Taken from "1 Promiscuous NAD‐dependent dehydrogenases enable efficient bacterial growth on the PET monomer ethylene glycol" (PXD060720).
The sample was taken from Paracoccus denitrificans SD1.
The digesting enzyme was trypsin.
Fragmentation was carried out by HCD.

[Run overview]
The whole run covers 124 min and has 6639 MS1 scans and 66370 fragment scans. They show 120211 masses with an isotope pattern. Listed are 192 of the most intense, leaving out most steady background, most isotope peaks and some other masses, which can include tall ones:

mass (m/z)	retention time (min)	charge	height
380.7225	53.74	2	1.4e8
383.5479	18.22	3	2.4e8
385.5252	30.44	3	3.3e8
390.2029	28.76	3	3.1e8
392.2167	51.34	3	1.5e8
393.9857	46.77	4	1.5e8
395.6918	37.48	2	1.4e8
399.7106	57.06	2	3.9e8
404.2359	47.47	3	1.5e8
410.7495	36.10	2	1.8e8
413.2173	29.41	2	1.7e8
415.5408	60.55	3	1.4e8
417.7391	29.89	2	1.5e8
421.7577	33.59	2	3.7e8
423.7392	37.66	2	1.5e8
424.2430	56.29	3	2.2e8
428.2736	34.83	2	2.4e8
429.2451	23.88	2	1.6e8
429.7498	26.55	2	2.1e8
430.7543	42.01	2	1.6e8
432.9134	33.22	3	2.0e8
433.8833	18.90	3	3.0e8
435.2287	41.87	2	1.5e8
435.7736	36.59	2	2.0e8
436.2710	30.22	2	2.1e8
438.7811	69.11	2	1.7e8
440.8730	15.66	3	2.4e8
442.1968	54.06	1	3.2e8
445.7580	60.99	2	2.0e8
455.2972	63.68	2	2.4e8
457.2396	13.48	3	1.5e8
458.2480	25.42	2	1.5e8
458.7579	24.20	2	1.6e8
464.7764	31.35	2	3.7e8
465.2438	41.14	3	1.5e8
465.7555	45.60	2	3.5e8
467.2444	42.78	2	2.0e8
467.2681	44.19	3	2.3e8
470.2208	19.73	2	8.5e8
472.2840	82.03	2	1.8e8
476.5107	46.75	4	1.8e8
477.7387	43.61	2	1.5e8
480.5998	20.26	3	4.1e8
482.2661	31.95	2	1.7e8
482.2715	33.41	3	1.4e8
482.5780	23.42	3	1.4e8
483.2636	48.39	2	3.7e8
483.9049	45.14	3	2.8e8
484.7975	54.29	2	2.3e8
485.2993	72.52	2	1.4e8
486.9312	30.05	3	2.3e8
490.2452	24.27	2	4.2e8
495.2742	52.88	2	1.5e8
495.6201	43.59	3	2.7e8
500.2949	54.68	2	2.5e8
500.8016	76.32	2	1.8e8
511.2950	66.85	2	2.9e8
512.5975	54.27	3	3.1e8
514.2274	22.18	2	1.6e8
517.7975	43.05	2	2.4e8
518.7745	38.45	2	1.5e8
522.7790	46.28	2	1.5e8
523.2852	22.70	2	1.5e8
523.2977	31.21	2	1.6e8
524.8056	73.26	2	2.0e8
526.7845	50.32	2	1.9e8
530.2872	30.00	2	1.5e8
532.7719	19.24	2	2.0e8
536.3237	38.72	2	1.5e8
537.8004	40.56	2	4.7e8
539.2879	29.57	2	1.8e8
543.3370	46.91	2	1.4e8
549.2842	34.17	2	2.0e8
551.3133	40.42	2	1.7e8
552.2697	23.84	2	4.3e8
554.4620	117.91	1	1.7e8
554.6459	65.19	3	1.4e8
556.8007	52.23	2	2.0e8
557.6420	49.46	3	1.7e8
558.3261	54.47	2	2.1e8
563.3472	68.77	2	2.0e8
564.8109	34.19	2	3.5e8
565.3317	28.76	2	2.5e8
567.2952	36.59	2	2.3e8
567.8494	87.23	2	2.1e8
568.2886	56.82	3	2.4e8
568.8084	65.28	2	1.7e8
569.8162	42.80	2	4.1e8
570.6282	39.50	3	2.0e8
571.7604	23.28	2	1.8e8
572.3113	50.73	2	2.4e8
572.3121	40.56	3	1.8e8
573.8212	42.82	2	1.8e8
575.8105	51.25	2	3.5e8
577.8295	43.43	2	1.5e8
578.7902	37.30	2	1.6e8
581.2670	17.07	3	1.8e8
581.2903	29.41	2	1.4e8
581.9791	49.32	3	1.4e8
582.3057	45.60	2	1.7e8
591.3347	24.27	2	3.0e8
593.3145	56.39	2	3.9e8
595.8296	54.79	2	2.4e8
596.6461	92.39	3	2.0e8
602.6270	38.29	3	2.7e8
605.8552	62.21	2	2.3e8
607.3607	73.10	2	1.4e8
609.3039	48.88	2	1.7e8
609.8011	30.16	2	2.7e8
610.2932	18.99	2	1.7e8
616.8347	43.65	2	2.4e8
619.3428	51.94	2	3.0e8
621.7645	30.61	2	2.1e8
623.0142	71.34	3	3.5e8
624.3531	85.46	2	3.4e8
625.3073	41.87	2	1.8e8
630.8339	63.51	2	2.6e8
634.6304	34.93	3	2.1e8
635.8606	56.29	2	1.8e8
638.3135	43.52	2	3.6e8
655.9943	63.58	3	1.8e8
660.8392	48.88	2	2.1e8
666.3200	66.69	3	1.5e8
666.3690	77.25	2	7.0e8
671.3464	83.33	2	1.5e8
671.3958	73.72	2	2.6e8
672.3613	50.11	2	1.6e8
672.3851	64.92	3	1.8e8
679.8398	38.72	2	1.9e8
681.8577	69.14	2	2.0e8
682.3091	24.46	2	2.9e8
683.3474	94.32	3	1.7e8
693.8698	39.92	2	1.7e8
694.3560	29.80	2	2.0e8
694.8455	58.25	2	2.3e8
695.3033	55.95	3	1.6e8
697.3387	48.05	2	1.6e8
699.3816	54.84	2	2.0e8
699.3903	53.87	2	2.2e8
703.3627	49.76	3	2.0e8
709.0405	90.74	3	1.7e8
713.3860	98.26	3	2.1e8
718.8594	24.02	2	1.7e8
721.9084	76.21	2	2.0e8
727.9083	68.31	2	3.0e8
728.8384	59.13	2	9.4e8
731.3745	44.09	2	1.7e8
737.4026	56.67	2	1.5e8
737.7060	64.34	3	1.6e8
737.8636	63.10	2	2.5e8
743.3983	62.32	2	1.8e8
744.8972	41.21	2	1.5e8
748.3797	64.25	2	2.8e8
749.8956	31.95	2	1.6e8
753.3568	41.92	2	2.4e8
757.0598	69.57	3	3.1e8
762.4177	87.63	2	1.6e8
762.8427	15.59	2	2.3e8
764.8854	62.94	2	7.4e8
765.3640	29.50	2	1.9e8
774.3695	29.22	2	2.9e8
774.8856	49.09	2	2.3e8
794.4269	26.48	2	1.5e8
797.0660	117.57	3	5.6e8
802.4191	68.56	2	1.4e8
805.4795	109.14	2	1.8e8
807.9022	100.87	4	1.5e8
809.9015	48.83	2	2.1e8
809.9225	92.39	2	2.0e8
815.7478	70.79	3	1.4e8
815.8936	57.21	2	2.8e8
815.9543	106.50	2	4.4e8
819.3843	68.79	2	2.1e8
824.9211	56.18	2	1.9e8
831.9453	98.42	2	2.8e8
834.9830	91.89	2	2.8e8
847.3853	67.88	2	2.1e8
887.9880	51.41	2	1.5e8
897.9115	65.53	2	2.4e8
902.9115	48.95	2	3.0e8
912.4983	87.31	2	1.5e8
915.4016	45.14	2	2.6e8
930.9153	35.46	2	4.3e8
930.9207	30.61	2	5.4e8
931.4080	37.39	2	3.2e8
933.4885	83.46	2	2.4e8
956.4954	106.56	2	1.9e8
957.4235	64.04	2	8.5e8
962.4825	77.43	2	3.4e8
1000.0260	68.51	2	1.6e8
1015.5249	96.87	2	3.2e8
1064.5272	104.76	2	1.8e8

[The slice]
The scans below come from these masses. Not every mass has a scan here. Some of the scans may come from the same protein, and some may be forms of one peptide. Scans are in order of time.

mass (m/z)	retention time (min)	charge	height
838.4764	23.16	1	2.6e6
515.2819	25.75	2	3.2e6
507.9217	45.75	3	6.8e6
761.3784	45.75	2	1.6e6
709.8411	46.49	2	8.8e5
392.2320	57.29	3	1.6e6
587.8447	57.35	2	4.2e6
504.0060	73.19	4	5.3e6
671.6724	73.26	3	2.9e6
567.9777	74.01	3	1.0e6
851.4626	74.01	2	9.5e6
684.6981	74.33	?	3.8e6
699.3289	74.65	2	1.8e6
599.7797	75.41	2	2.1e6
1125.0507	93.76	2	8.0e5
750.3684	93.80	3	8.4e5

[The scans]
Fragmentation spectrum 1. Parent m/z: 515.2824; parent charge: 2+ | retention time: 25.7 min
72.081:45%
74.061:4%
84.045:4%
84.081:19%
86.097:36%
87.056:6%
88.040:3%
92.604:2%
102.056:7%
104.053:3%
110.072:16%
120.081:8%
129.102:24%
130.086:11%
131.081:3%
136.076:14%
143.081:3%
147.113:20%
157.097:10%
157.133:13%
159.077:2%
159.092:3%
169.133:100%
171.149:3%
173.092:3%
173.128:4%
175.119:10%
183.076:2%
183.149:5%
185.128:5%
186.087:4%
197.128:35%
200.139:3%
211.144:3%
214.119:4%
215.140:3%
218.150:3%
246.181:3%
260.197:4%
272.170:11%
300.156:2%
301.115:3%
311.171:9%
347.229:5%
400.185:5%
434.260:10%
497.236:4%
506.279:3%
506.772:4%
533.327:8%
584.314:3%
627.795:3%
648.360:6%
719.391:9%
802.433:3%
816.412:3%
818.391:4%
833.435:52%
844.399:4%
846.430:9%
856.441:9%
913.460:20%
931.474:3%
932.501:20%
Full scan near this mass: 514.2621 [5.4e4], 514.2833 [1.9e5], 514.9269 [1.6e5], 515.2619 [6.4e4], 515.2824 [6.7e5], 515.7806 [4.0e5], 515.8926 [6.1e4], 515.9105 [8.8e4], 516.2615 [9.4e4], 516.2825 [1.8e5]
Best hit: PVNADVSSLK 0.99
Source protein: AMP-dependent synthetase and ligase (Pden_2005, A1B3K3)
Fragment ions:
m/z 169.133: a2
m/z 833.435: y8
m/z 72.081: imm(V)
m/z 86.097: imm(L/I)
m/z 197.128: b2
m/z 129.102: y1-H2O
m/z 147.113: y1
m/z 932.501: y9
m/z 84.081: imm(K-NH3)
m/z 130.086: y1-NH3
m/z 434.260: y4
m/z 311.171: b3
m/z 719.391: y7
m/z 533.327: y5
m/z 648.360: y6
m/z 87.056: imm(N)
m/z 347.229: y3
m/z 400.185: internal VNAD
m/z 497.236: b5
m/z 260.197: y2
m/z 506.772: prec-NH3 2+
m/z 186.087: internal NA
m/z 214.119: internal VN
m/z 506.279: prec-H2O 2+
m/z 88.040: imm(D)
m/z 301.115: internal NAD
m/z 816.412: y8-NH3

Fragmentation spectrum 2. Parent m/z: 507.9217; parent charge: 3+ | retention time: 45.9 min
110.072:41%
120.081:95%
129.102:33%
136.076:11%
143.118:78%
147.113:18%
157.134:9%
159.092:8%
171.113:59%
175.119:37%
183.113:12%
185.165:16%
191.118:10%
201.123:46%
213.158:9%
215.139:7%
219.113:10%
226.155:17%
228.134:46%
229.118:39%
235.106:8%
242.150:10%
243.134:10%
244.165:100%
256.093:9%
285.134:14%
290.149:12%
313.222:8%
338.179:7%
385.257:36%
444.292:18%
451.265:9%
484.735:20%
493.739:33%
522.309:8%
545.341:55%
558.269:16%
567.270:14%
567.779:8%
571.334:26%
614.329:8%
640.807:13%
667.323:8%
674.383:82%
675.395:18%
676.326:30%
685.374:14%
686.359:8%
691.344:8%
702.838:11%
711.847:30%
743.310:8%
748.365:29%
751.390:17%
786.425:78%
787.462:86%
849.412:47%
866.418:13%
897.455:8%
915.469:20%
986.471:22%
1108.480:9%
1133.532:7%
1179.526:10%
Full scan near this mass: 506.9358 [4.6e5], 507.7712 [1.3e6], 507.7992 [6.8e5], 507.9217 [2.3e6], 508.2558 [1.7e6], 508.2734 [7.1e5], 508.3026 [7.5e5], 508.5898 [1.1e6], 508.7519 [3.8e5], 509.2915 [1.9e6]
Best hit: VAAFFHTGGTTGMPK 0.99
Source protein: AMP-dependent synthetase and ligase (Pden_2005, A1B3K3)
Fragment ions:
m/z 244.165: y2
m/z 120.081: imm(F)
m/z 143.118: a2
m/z 171.113: b2
m/z 849.412: y9
m/z 110.072: imm(H)
m/z 129.102: y1-H2O
m/z 493.739: y10 2+
m/z 676.326: y13 2+
m/z 711.847: y14 2+
m/z 748.365: y8
m/z 986.471: y10
m/z 484.735: y10-H2O 2+
m/z 147.113: y1
m/z 226.155: y2-H2O
m/z 558.269: y11-H2O 2+
m/z 285.134: internal FH
m/z 567.270: y11 2+
m/z 640.807: y12 2+
m/z 290.149: internal AAF
m/z 702.838: y14-H2O 2+
m/z 191.118: internal AF-CO
m/z 219.113: internal AF
m/z 242.150: b3
m/z 667.323: y13-H2O 2+
m/z 691.344: y7
m/z 1133.532: y11

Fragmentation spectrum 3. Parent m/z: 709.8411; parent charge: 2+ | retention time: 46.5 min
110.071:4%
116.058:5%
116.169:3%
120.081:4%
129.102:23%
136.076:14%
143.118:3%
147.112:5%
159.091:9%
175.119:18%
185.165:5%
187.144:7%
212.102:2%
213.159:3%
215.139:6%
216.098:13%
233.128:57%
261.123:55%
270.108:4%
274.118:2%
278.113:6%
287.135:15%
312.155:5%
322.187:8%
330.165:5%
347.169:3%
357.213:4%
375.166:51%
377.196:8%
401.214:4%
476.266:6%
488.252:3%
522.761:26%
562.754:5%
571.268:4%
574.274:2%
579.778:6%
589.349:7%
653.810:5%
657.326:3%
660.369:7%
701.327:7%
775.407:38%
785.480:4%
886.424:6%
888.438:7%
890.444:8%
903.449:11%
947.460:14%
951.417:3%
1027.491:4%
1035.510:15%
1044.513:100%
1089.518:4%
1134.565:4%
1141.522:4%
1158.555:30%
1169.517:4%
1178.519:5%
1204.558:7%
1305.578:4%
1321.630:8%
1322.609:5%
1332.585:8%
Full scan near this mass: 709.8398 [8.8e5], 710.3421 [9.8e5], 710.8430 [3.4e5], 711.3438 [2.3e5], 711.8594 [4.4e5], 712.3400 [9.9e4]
Best hit: unidentified

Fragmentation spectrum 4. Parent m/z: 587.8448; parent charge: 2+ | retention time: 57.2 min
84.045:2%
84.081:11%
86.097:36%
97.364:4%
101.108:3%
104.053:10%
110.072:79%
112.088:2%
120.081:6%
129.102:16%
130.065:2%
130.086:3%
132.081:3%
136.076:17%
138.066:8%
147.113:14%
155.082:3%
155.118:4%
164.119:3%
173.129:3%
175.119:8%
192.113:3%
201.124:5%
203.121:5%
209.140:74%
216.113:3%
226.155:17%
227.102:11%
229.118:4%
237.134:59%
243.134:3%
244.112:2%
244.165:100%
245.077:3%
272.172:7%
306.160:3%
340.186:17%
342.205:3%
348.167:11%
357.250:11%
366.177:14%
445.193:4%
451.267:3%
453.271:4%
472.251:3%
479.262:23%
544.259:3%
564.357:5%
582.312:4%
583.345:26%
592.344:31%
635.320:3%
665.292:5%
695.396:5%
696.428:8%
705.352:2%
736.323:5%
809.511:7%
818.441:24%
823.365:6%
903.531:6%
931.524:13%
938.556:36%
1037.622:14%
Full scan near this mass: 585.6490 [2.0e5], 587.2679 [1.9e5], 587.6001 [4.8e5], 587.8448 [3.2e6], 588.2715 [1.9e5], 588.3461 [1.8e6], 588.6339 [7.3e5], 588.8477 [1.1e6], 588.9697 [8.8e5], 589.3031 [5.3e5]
Best hit: HVEILPELPK 0.99
Source protein: AMP-dependent synthetase and ligase (Pden_2005, A1B3K3)
Fragment ions:
m/z 244.165: y2
m/z 110.072: imm(H)
m/z 209.140: a2
m/z 237.134: b2
m/z 86.097: imm(L/I)
m/z 938.556: y8
m/z 592.344: b5
m/z 583.345: y5
m/z 818.441: b7
m/z 479.262: b4
m/z 340.186: internal LPE
m/z 226.155: y2-H2O
m/z 129.102: y1-H2O
m/z 1037.622: y9
m/z 366.177: b3
m/z 147.113: y1
m/z 931.524: b8
m/z 348.167: b3-H2O
m/z 84.081: imm(K-NH3)
m/z 227.102: internal PE
m/z 357.250: y3
m/z 696.428: y6
m/z 809.511: y7
m/z 903.531: a8
m/z 229.118: internal VE
m/z 453.271: internal EILP
m/z 130.086: y1-NH3
m/z 342.205: internal VEI
m/z 101.108: imm(K)
m/z 451.267: a4
m/z 243.134: internal EI
m/z 84.045: imm(E-H2O)
Probable co-eluting peptide: VTDEVVYMSATEEMR, 3+, precursor 587.27. Ions: y1 175.119, b2 201.124, y2 306.160, b4 445.193, b5 544.259, y5 665.292, y7 823.365

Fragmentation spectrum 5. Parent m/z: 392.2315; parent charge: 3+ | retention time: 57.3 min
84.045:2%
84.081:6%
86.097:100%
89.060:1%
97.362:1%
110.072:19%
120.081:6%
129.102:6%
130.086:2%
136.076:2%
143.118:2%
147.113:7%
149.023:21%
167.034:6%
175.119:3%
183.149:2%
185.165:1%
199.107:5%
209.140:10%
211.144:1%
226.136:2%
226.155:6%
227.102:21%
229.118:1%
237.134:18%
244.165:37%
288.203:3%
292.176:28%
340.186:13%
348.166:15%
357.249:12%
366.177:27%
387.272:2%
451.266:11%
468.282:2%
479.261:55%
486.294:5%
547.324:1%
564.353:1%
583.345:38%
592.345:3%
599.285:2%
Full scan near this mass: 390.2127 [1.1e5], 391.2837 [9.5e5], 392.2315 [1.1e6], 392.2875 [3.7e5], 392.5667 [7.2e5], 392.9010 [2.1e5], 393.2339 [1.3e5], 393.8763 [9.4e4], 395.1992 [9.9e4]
The same neutral mass as scan 4, in a different charge state and at about the same time. Shared peaks include that scan's b2, b3, b4, b5, y1, y2, y3 and y5.
Best hit: HVEILPELPK 0.99
Source protein: AMP-dependent synthetase and ligase (Pden_2005, A1B3K3)
Fragment ions:
m/z 86.097: imm(L/I)
m/z 479.261: b4
m/z 583.345: y5
m/z 244.165: y2
m/z 292.176: y5 2+
m/z 366.177: b3
m/z 227.102: internal PE
m/z 110.072: imm(H)
m/z 237.134: b2
m/z 348.166: b3-H2O
m/z 340.186: internal LPE
m/z 357.249: y3
m/z 451.266: a4
m/z 209.140: a2
m/z 147.113: y1
m/z 129.102: y1-H2O
m/z 226.155: y2-H2O
m/z 84.081: imm(K-NH3)
m/z 199.107: internal PE-CO
m/z 486.294: y4
m/z 592.345: b5
m/z 183.149: internal LP-CO
m/z 84.045: imm(E-H2O)
m/z 130.086: y1-NH3
m/z 468.282: y4-H2O
m/z 564.353: a5
m/z 211.144: internal LP
m/z 229.118: internal VE

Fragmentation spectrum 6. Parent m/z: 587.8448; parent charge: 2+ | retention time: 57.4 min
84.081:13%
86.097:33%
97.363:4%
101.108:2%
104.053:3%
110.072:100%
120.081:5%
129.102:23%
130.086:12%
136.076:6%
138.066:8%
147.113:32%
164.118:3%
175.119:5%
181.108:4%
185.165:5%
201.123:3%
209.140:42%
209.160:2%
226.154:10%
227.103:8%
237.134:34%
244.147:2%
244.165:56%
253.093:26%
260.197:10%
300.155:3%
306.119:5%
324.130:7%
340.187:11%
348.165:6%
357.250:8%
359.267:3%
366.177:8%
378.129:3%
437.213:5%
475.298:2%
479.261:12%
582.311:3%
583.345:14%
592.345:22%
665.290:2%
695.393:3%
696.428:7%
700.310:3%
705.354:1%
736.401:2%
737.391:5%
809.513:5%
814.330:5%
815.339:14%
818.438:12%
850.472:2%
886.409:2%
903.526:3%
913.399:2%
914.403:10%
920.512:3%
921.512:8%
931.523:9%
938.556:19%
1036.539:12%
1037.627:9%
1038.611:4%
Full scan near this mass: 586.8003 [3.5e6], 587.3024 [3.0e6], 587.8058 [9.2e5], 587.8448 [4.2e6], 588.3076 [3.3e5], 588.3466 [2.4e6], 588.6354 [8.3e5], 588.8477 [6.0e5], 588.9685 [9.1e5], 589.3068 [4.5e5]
Same precursor as scan 4 and at about the same time. Shared peaks include scan 4's y1, y2, y3, y5, y6, y7, y8 and y9.
Best hit: HVEILPELPK 0.99
Source protein: AMP-dependent synthetase and ligase (Pden_2005, A1B3K3)
Fragment ions:
m/z 110.072: imm(H)
m/z 244.165: y2
m/z 209.140: a2
m/z 237.134: b2
m/z 86.097: imm(L/I)
m/z 147.113: y1
m/z 129.102: y1-H2O
m/z 592.345: b5
m/z 938.556: y8
m/z 583.345: y5
m/z 84.081: imm(K-NH3)
m/z 818.438: b7
m/z 479.261: b4
m/z 130.086: y1-NH3
m/z 340.187: internal LPE
m/z 226.154: y2-H2O
m/z 1037.627: y9
m/z 931.523: b8
m/z 366.177: b3
m/z 357.250: y3
m/z 227.103: internal PE
m/z 696.428: y6
m/z 348.165: b3-H2O
m/z 809.513: y7
m/z 903.526: a8
m/z 101.108: imm(K)
Probable co-eluting peptide: HDAIFDDVLK, 2+, precursor 586.80. Ions: b2 253.093, y2 260.197, b3 324.130, y3 359.267, b4 437.213, b8 913.399, y8 920.512

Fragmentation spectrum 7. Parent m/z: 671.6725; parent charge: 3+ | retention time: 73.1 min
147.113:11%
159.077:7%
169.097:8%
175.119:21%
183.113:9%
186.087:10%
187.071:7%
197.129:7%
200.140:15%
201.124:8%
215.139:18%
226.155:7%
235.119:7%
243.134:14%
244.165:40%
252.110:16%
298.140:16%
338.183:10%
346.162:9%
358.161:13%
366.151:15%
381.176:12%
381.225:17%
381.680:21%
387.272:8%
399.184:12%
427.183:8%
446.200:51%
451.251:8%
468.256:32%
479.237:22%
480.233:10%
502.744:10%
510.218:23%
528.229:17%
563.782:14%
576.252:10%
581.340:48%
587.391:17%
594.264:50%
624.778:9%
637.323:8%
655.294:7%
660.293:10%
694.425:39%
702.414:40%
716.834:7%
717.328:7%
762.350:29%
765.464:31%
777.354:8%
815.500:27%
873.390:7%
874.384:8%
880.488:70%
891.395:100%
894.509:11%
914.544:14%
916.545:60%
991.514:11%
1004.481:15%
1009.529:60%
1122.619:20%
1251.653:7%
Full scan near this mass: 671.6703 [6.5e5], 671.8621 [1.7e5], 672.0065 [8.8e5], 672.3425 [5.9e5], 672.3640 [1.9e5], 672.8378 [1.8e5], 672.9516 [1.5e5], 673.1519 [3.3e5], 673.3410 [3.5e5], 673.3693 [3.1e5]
Best hit: GGHNIDPAEIEDALLSHPK 0.99
Source protein: AMP-dependent synthetase and ligase (Pden_2005, A1B3K3)
Fragment ions:
m/z 891.395: b9
m/z 880.488: y8
m/z 1009.529: y9
m/z 446.200: b9 2+
m/z 594.264: b6
m/z 581.340: y5
m/z 244.165: y2
m/z 694.425: y6
m/z 468.256: y4
m/z 765.464: y7
m/z 762.350: b8
m/z 479.237: b5
m/z 381.680: b8 2+
m/z 1122.619: y10
m/z 215.139: internal EI-CO
m/z 381.225: y3
m/z 252.110: b3
m/z 298.140: internal PAE
m/z 366.151: b4
m/z 1004.481: b10
m/z 243.134: internal EI
m/z 358.161: internal IED
m/z 147.113: y1
m/z 991.514: y9-H2O
m/z 576.252: b6-H2O
m/z 660.293: b13 2+
m/z 502.744: b10 2+
m/z 338.183: internal LSH
m/z 346.162: b7 2+
m/z 624.778: b12 2+
m/z 183.113: internal LS-H2O
m/z 201.124: internal LS
m/z 169.097: internal PA
m/z 159.077: internal DA-CO
m/z 235.119: internal HP
m/z 873.390: b9-H2O
m/z 1251.653: y11
m/z 187.071: internal DA
m/z 655.294: internal PAEIED
m/z 716.834: b14 2+
m/z 226.155: y2-H2O

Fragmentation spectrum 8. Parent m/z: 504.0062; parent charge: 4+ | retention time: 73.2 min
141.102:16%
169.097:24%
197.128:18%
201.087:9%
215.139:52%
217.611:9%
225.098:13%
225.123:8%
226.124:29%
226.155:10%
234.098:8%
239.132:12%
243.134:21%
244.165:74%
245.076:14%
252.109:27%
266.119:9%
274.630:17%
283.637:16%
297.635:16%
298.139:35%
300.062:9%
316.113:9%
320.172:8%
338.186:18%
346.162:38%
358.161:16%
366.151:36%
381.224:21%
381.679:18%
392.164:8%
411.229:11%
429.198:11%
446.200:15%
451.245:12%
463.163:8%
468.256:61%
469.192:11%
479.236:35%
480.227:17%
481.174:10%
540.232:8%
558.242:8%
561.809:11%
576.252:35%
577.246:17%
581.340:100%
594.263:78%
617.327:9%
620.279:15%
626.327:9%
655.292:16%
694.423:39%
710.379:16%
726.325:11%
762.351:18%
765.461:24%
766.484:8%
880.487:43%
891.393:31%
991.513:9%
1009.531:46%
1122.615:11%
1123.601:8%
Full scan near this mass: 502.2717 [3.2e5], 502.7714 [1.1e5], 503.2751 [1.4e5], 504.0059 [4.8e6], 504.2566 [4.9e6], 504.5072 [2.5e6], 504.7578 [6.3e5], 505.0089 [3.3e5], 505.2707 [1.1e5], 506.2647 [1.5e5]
Same neutral mass as scan 7, in a different charge state and at about the same time. Recurring here: that scan's y3, y4, y5, y6, y7, y8, y9 and y10.
Best hit: GGHNIDPAEIEDALLSHPK 0.99
Source protein: AMP-dependent synthetase and ligase (Pden_2005, A1B3K3)
Fragment ions:
m/z 581.340: y5
m/z 594.263: b6
m/z 244.165: y2
m/z 468.256: y4
m/z 215.139: internal EI-CO
m/z 1009.531: y9
m/z 880.487: y8
m/z 694.423: y6
m/z 346.162: b7 2+
m/z 366.151: b4
m/z 298.139: internal PAE
m/z 479.236: b5
m/z 576.252: b6-H2O
m/z 891.393: b9
m/z 252.109: b3
m/z 765.461: y7
m/z 169.097: internal PA
m/z 381.224: y3
m/z 243.134: internal EI
m/z 381.679: b8 2+
m/z 762.351: b8
m/z 141.102: internal PA-CO
m/z 655.292: internal PAEIED
m/z 710.379: y13 2+
m/z 297.635: b6 2+
m/z 358.161: internal IED
m/z 446.200: b9 2+
m/z 245.076: internal ED
m/z 225.098: internal SH
m/z 1122.615: y10
m/z 561.809: y10 2+
m/z 429.198: internal IEDA
m/z 226.155: y2-H2O
m/z 316.113: internal EDA
m/z 991.513: y9-H2O
m/z 201.087: internal AE
m/z 626.327: y11 2+
m/z 617.327: y11-H2O 2+
m/z 234.098: b3-H2O
m/z 225.123: internal EI-H2O

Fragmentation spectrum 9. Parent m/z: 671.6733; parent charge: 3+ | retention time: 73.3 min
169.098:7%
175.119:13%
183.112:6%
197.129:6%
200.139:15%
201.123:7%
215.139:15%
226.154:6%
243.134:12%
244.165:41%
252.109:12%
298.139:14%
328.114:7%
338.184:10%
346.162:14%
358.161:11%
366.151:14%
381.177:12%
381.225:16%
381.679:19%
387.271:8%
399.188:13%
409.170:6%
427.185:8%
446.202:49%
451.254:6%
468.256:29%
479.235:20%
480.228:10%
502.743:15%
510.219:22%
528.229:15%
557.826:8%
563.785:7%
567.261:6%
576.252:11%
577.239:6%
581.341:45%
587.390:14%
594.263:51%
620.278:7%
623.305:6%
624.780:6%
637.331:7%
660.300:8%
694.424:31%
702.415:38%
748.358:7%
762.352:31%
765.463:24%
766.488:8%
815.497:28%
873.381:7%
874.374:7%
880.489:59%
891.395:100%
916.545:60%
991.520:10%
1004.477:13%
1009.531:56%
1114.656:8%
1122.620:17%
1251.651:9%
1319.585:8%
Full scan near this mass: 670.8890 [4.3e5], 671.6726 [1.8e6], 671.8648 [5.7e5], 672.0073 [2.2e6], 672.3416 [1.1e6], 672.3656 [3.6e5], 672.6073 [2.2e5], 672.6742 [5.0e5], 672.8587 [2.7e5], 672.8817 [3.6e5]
The same neutral mass as scan 8, in a different charge state and at about the same time. Shared peaks include that scan's y3, y4, y5, y6, y7, y8, y9 and y10.
Best hit: GGHNIDPAEIEDALLSHPK 0.99
Source protein: AMP-dependent synthetase and ligase (Pden_2005, A1B3K3)
Fragment ions:
m/z 891.395: b9
m/z 880.489: y8
m/z 1009.531: y9
m/z 594.263: b6
m/z 446.202: b9 2+
m/z 581.341: y5
m/z 244.165: y2
m/z 762.352: b8
m/z 694.424: y6
m/z 468.256: y4
m/z 765.463: y7
m/z 479.235: b5
m/z 381.679: b8 2+
m/z 1122.620: y10
m/z 381.225: y3
m/z 215.139: internal EI-CO
m/z 502.743: b10 2+
m/z 298.139: internal PAE
m/z 346.162: b7 2+
m/z 366.151: b4
m/z 1004.477: b10
m/z 252.109: b3
m/z 243.134: internal EI
m/z 576.252: b6-H2O
m/z 358.161: internal IED
m/z 991.520: y9-H2O
m/z 338.184: internal LSH
m/z 1251.651: y11
m/z 1319.585: b13
m/z 660.300: b13 2+
m/z 874.374: b9-NH3
m/z 201.123: internal LS
m/z 169.098: internal PA
m/z 873.381: b9-H2O
m/z 183.112: internal LS-H2O
m/z 226.154: y2-H2O
m/z 577.239: b6-NH3
m/z 624.780: b12 2+
m/z 567.261: b11 2+

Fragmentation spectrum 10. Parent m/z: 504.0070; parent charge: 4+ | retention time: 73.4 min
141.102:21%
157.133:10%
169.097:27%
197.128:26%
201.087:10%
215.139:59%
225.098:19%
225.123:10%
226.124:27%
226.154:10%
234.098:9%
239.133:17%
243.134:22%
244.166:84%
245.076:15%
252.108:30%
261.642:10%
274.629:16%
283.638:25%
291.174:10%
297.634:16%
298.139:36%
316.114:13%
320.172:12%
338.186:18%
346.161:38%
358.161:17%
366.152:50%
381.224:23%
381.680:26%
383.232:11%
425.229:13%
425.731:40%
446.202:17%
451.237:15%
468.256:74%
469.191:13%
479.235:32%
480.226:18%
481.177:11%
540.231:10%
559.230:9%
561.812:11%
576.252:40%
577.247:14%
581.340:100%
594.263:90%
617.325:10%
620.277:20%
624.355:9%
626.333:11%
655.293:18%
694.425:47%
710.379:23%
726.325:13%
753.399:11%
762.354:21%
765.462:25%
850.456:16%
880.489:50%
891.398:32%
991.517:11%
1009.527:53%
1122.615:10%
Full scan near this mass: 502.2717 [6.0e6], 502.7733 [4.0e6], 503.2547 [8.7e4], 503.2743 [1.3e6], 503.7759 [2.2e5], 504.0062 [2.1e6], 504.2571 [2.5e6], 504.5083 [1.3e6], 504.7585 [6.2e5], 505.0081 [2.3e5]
The same neutral mass as scan 9, at another charge and at about the same time. Recurring here: scan 9's y3, y4, y5, y6, y7, y8, y9 and y10.
Best hit: GGHNIDPAEIEDALLSHPK 0.99
Source protein: AMP-dependent synthetase and ligase (Pden_2005, A1B3K3)
Fragment ions:
m/z 581.340: y5
m/z 594.263: b6
m/z 244.166: y2
m/z 468.256: y4
m/z 215.139: internal EI-CO
m/z 1009.527: y9
m/z 880.489: y8
m/z 366.152: b4
m/z 694.425: y6
m/z 576.252: b6-H2O
m/z 346.161: b7 2+
m/z 298.139: internal PAE
m/z 479.235: b5
m/z 891.398: b9
m/z 252.108: b3
m/z 169.097: internal PA
m/z 381.680: b8 2+
m/z 765.462: y7
m/z 710.379: y13 2+
m/z 381.224: y3
m/z 243.134: internal EI
m/z 762.354: b8
m/z 141.102: internal PA-CO
m/z 225.098: internal SH
m/z 655.293: internal PAEIED
m/z 446.202: b9 2+
m/z 358.161: internal IED
m/z 297.634: b6 2+
m/z 245.076: internal ED
m/z 316.114: internal EDA
m/z 561.812: y10 2+
m/z 383.232: y7 2+
m/z 991.517: y9-H2O
m/z 626.333: y11 2+
m/z 225.123: internal EI-H2O
m/z 226.154: y2-H2O
m/z 1122.615: y10
m/z 201.087: internal AE
m/z 617.325: y11-H2O 2+
m/z 291.174: y5 2+
m/z 234.098: b3-H2O

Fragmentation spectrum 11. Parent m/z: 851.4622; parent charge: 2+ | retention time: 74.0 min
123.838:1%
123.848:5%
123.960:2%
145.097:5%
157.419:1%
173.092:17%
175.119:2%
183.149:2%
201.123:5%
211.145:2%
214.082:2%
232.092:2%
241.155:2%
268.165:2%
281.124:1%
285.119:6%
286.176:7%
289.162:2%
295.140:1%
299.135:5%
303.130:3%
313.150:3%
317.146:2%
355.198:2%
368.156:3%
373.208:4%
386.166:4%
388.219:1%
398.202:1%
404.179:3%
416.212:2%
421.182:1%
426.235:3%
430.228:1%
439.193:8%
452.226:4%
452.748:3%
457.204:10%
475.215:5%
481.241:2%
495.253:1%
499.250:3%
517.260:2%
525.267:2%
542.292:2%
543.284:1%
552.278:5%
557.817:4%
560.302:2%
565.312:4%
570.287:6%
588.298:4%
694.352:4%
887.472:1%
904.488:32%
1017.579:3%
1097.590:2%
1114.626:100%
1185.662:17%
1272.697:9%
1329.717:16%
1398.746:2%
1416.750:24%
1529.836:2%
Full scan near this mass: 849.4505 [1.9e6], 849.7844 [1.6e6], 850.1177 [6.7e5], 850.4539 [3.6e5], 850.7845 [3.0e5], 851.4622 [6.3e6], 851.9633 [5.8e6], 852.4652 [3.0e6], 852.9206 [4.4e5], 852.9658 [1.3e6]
Best hit: TAISGSAPLPIELYNR 0.99
Source protein: AMP-dependent synthetase and ligase (Pden_2005, A1B3K3)
Fragment ions:
m/z 1114.626: y9
m/z 904.488: y7
m/z 1416.750: y13
m/z 1185.662: y10
m/z 173.092: b2
m/z 1329.717: y12
m/z 1272.697: y11
m/z 286.176: b3
m/z 570.287: b7-H2O
m/z 145.097: a2
m/z 201.123: internal IS
m/z 565.312: y4
m/z 694.352: y5
m/z 373.208: b4
m/z 452.226: y3
m/z 588.298: b7
m/z 557.817: y9 2+
m/z 499.250: b6-H2O
m/z 1017.579: y8
m/z 313.150: internal GSAP
m/z 303.130: internal SGSA
m/z 289.162: y2
m/z 355.198: b4-H2O
m/z 560.302: a7
m/z 211.145: internal PL
m/z 214.082: internal SGS-H2O
m/z 175.119: y1
m/z 1398.746: y13-H2O
m/z 1097.590: y9-NH3
m/z 183.149: internal PL-CO
m/z 1529.836: y14
m/z 517.260: b6
m/z 232.092: internal SGS
m/z 268.165: b3-H2O
m/z 430.228: b5

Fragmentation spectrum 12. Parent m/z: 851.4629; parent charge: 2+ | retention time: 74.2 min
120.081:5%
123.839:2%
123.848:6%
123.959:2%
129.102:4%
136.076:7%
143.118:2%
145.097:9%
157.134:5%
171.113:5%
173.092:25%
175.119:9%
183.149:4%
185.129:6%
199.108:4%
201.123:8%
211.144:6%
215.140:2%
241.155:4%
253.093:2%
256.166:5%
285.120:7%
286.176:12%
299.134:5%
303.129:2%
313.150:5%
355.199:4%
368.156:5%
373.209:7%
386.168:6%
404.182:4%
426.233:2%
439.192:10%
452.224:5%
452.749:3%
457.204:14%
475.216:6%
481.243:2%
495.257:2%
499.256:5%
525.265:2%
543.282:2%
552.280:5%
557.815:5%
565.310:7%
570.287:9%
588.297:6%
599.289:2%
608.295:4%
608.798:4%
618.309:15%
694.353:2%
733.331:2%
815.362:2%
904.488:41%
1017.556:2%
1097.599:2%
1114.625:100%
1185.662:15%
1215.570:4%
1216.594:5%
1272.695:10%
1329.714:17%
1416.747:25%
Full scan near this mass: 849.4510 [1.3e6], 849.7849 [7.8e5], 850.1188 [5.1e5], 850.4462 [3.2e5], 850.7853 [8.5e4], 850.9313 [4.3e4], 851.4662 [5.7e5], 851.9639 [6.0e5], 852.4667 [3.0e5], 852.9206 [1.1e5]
The same precursor as scan 11 and at about the same time. Shared peaks include scan 11's y5, y7, y9, y9 2+, y10, y11, y12 and y13.
Best hit: TAISGSAPLPIELYNR 0.99
Source protein: AMP-dependent synthetase and ligase (Pden_2005, A1B3K3)
Fragment ions:
m/z 1114.625: y9
m/z 904.488: y7
m/z 173.092: b2
m/z 1416.747: y13
m/z 1329.714: y12
m/z 1185.662: y10
m/z 286.176: b3
m/z 1272.695: y11
m/z 570.287: b7-H2O
m/z 175.119: y1
m/z 145.097: a2
m/z 201.123: internal IS
m/z 565.310: y4
m/z 136.076: imm(Y)
m/z 373.209: b4
m/z 588.297: b7
m/z 211.144: internal PL
m/z 185.129: internal AI
m/z 499.256: b6-H2O
m/z 157.134: internal AI-CO
m/z 313.150: internal GSAP
m/z 557.815: y9 2+
m/z 452.224: y3
m/z 183.149: internal PL-CO
m/z 355.199: b4-H2O
m/z 1097.599: y9-NH3
m/z 303.129: internal SGSA
m/z 694.353: y5

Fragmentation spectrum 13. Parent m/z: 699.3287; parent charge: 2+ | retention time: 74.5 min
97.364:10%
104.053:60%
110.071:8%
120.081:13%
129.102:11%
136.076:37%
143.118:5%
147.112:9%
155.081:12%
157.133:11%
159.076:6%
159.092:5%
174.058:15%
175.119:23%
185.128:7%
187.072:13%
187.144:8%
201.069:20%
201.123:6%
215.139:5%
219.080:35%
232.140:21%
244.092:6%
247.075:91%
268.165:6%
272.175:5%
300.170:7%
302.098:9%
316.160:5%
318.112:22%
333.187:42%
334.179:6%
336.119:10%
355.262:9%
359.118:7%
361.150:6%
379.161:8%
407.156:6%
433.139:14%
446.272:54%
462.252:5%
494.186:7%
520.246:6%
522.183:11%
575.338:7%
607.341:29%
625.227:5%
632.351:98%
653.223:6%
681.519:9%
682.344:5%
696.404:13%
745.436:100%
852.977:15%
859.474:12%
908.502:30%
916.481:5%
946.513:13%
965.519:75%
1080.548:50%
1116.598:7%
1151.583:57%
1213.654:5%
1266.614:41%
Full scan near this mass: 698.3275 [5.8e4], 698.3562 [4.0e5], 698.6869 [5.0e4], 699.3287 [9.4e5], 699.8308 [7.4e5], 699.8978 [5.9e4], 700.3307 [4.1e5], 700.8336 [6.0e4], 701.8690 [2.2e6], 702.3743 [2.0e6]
Best hit: MDADGYLWITGR 0.99
Source protein: AMP-dependent synthetase and ligase (Pden_2005, A1B3K3)
Fragment ions:
m/z 745.436: y6
m/z 632.351: y5
m/z 247.075: b2
m/z 965.519: y8
m/z 104.053: imm(M)
m/z 1151.583: y10
m/z 446.272: y4
m/z 1080.548: y9
m/z 333.187: y3
m/z 1266.614: y11
m/z 136.076: imm(Y)
m/z 219.080: a2
m/z 908.502: y7
m/z 175.119: y1
m/z 318.112: b3
m/z 232.140: y2
m/z 433.139: b4
m/z 187.072: internal DA
m/z 336.119: internal DGY
m/z 302.098: internal DAD
m/z 187.144: internal IT-CO
m/z 359.118: internal DADG
m/z 300.170: internal LW
m/z 407.156: internal ADGY
m/z 159.076: internal TG
m/z 244.092: internal ADG
m/z 653.223: b6
m/z 334.179: internal GYL
m/z 625.227: a6
m/z 316.160: y3-NH3
m/z 159.092: imm(W)
m/z 215.139: internal IT
m/z 272.175: internal LW-CO

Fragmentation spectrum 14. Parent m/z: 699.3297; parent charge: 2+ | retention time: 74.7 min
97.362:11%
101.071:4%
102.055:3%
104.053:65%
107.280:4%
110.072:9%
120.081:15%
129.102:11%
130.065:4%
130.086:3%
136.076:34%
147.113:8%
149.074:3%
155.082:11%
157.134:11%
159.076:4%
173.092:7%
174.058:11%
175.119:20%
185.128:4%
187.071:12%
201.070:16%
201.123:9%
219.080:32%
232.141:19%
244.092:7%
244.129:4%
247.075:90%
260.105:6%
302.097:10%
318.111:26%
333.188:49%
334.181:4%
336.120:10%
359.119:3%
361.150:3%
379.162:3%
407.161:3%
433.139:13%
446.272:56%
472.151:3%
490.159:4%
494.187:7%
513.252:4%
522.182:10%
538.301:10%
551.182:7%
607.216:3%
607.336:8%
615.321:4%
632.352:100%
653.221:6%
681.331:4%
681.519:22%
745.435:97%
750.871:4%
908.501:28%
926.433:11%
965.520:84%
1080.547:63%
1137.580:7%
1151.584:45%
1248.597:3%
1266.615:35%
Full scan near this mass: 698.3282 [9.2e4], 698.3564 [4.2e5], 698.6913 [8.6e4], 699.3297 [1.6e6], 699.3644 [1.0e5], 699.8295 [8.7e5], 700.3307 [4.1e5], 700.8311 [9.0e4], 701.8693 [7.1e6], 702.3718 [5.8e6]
Same precursor as scan 13 and at about the same time. Shared peaks include that scan's y4, y5, y6, y7, y8, y9, y10 and y11.
Best hit: MDADGYLWITGR 0.99
Source protein: AMP-dependent synthetase and ligase (Pden_2005, A1B3K3)
Fragment ions:
m/z 632.352: y5
m/z 745.435: y6
m/z 247.075: b2
m/z 965.520: y8
m/z 104.053: imm(M)
m/z 1080.547: y9
m/z 446.272: y4
m/z 333.188: y3
m/z 1151.584: y10
m/z 1266.615: y11
m/z 136.076: imm(Y)
m/z 219.080: a2
m/z 908.501: y7
m/z 318.111: b3
m/z 175.119: y1
m/z 232.141: y2
m/z 433.139: b4
m/z 187.071: internal DA
m/z 302.097: internal DAD
m/z 336.120: internal DGY
m/z 244.092: internal ADG
m/z 653.221: b6
m/z 159.076: internal TG
m/z 615.321: y5-NH3
m/z 490.159: b5
m/z 359.119: internal DADG
m/z 1248.597: y11-H2O
m/z 472.151: b5-H2O

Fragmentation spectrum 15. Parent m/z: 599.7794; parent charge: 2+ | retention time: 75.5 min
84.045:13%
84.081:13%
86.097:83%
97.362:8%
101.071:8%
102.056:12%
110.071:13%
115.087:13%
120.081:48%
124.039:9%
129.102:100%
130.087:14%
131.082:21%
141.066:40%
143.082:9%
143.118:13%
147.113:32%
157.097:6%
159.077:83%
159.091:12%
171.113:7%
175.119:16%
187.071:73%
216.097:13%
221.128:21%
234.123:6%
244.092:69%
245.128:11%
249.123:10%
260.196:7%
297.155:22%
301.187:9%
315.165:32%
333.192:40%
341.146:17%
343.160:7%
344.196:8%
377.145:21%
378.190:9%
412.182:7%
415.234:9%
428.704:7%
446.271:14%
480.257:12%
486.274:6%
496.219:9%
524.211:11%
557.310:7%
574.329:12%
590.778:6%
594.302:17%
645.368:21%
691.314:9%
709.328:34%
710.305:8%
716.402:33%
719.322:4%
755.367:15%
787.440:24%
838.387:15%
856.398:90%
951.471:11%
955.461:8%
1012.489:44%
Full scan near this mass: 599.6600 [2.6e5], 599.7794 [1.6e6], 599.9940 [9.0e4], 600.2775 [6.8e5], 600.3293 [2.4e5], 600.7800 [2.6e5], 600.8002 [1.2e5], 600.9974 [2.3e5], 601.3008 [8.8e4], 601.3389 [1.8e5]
Best hit: GEGVFDNFWK 0.99
Source protein: AMP-dependent synthetase and ligase (Pden_2005, A1B3K3)
Fragment ions:
m/z 129.102: y1-H2O
m/z 856.398: y6
m/z 159.077: a2
m/z 187.071: b2
m/z 244.092: b3
m/z 120.081: imm(F)
m/z 1012.489: y8
m/z 333.192: y2
m/z 709.328: y5
m/z 315.165: a4
m/z 147.113: y1
m/z 377.145: internal FDN
m/z 594.302: y4
m/z 838.387: y6-H2O
m/z 130.087: y1-NH3
m/z 84.045: imm(E-H2O)
m/z 216.097: a3
m/z 84.081: imm(K-NH3)
m/z 480.257: y3
m/z 159.091: imm(W)
m/z 102.056: imm(E)
m/z 524.211: internal FDNF
m/z 691.314: y5-H2O
m/z 955.461: y7
m/z 428.704: y6 2+
m/z 343.160: b4
m/z 157.097: internal GV
m/z 590.778: prec-H2O 2+
Probable co-eluting peptide: AAPFVAPQDLAAAQSLAR, 3+, precursor 599.66. Ions: b2 143.082, y1 175.119, y4 446.271, b5 486.274, b6 557.310, y5 574.329, y6 645.368, y7 716.402, y8 787.440

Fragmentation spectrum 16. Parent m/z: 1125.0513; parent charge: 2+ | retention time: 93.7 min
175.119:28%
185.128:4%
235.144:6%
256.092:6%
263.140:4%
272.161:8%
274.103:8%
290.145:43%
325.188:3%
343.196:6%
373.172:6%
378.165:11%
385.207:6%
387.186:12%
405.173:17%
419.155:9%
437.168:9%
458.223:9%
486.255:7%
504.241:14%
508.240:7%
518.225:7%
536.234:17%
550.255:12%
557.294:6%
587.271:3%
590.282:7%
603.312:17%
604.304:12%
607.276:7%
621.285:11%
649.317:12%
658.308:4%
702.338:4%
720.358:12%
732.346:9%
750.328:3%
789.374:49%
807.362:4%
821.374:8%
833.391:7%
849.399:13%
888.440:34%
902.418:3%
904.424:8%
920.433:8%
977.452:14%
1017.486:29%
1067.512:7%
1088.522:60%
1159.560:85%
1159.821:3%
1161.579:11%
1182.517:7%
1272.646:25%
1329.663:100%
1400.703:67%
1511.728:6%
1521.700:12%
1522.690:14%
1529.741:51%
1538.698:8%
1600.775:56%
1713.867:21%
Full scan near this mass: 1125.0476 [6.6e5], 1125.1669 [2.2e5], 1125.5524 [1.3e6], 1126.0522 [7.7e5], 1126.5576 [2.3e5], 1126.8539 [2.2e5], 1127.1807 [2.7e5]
Best hit: VYDSALAEAGLAAEVGEVVDDR 0.99
Source protein: AMP-dependent synthetase and ligase (Pden_2005, A1B3K3)
Fragment ions:
m/z 1329.663: y13
m/z 1159.560: y11
m/z 1400.703: y14
m/z 1088.522: y10
m/z 1600.775: y16
m/z 1529.741: y15
m/z 789.374: y7
m/z 290.145: y2
m/z 888.440: y8
m/z 1017.486: y9
m/z 175.119: y1
m/z 1272.646: y12
m/z 1713.867: y17
m/z 405.173: y3
m/z 536.234: b5
m/z 603.312: y5
m/z 504.241: y4
m/z 977.452: b10
m/z 849.399: b8
m/z 649.317: b6
m/z 720.358: b7
m/z 387.186: internal DSAL
m/z 378.165: b3
m/z 1161.579: b12
m/z 437.168: internal YDSA
m/z 732.346: y6
m/z 272.161: internal SAL
m/z 274.103: internal DSA
m/z 920.433: b9
m/z 508.240: a5
m/z 518.225: b5-H2O
m/z 256.092: internal DSA-H2O
m/z 343.196: internal SALA
m/z 235.144: a2
m/z 1511.728: y15-H2O
m/z 385.207: internal ALAE
m/z 263.140: b2
m/z 185.128: internal AL
m/z 702.338: b7-H2O
m/z 902.418: b9-H2O

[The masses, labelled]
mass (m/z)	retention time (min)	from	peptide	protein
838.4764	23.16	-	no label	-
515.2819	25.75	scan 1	PVNADVSSLK	AMP-dependent synthetase and ligase (A1B3K3)
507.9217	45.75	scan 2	VAAFFHTGGTTGMPK	AMP-dependent synthetase and ligase (A1B3K3)
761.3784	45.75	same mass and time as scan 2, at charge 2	VAAFFHTGGTTGMPK	AMP-dependent synthetase and ligase (A1B3K3)
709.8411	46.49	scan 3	no label	-
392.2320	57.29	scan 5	HVEILPELPK	AMP-dependent synthetase and ligase (A1B3K3)
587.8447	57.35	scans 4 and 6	HVEILPELPK	AMP-dependent synthetase and ligase (A1B3K3)
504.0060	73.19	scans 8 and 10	GGHNIDPAEIEDALLSHPK	AMP-dependent synthetase and ligase (A1B3K3)
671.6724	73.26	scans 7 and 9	GGHNIDPAEIEDALLSHPK	AMP-dependent synthetase and ligase (A1B3K3)
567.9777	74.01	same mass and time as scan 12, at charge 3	TAISGSAPLPIELYNR	AMP-dependent synthetase and ligase (A1B3K3)
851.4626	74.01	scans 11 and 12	TAISGSAPLPIELYNR	AMP-dependent synthetase and ligase (A1B3K3)
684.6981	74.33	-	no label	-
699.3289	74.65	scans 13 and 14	MDADGYLWITGR	AMP-dependent synthetase and ligase (A1B3K3)
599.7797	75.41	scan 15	GEGVFDNFWK	AMP-dependent synthetase and ligase (A1B3K3)
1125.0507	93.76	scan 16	VYDSALAEAGLAAEVGEVVDDR	AMP-dependent synthetase and ligase (A1B3K3)
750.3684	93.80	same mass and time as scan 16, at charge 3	VYDSALAEAGLAAEVGEVVDDR	AMP-dependent synthetase and ligase (A1B3K3)

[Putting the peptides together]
- Scans 1, 2, 4, 5, 6, 7, 8, 9, 10, 11, 12, 13, 14, 15 and 16: 8 peptides of AMP-dependent synthetase and ligase (Pden_2005, A1B3K3). These scans cover residues 219-233, 296-305, 329-354, 457-468, 476-494, 546-555 and 574-595 of its 629 residues.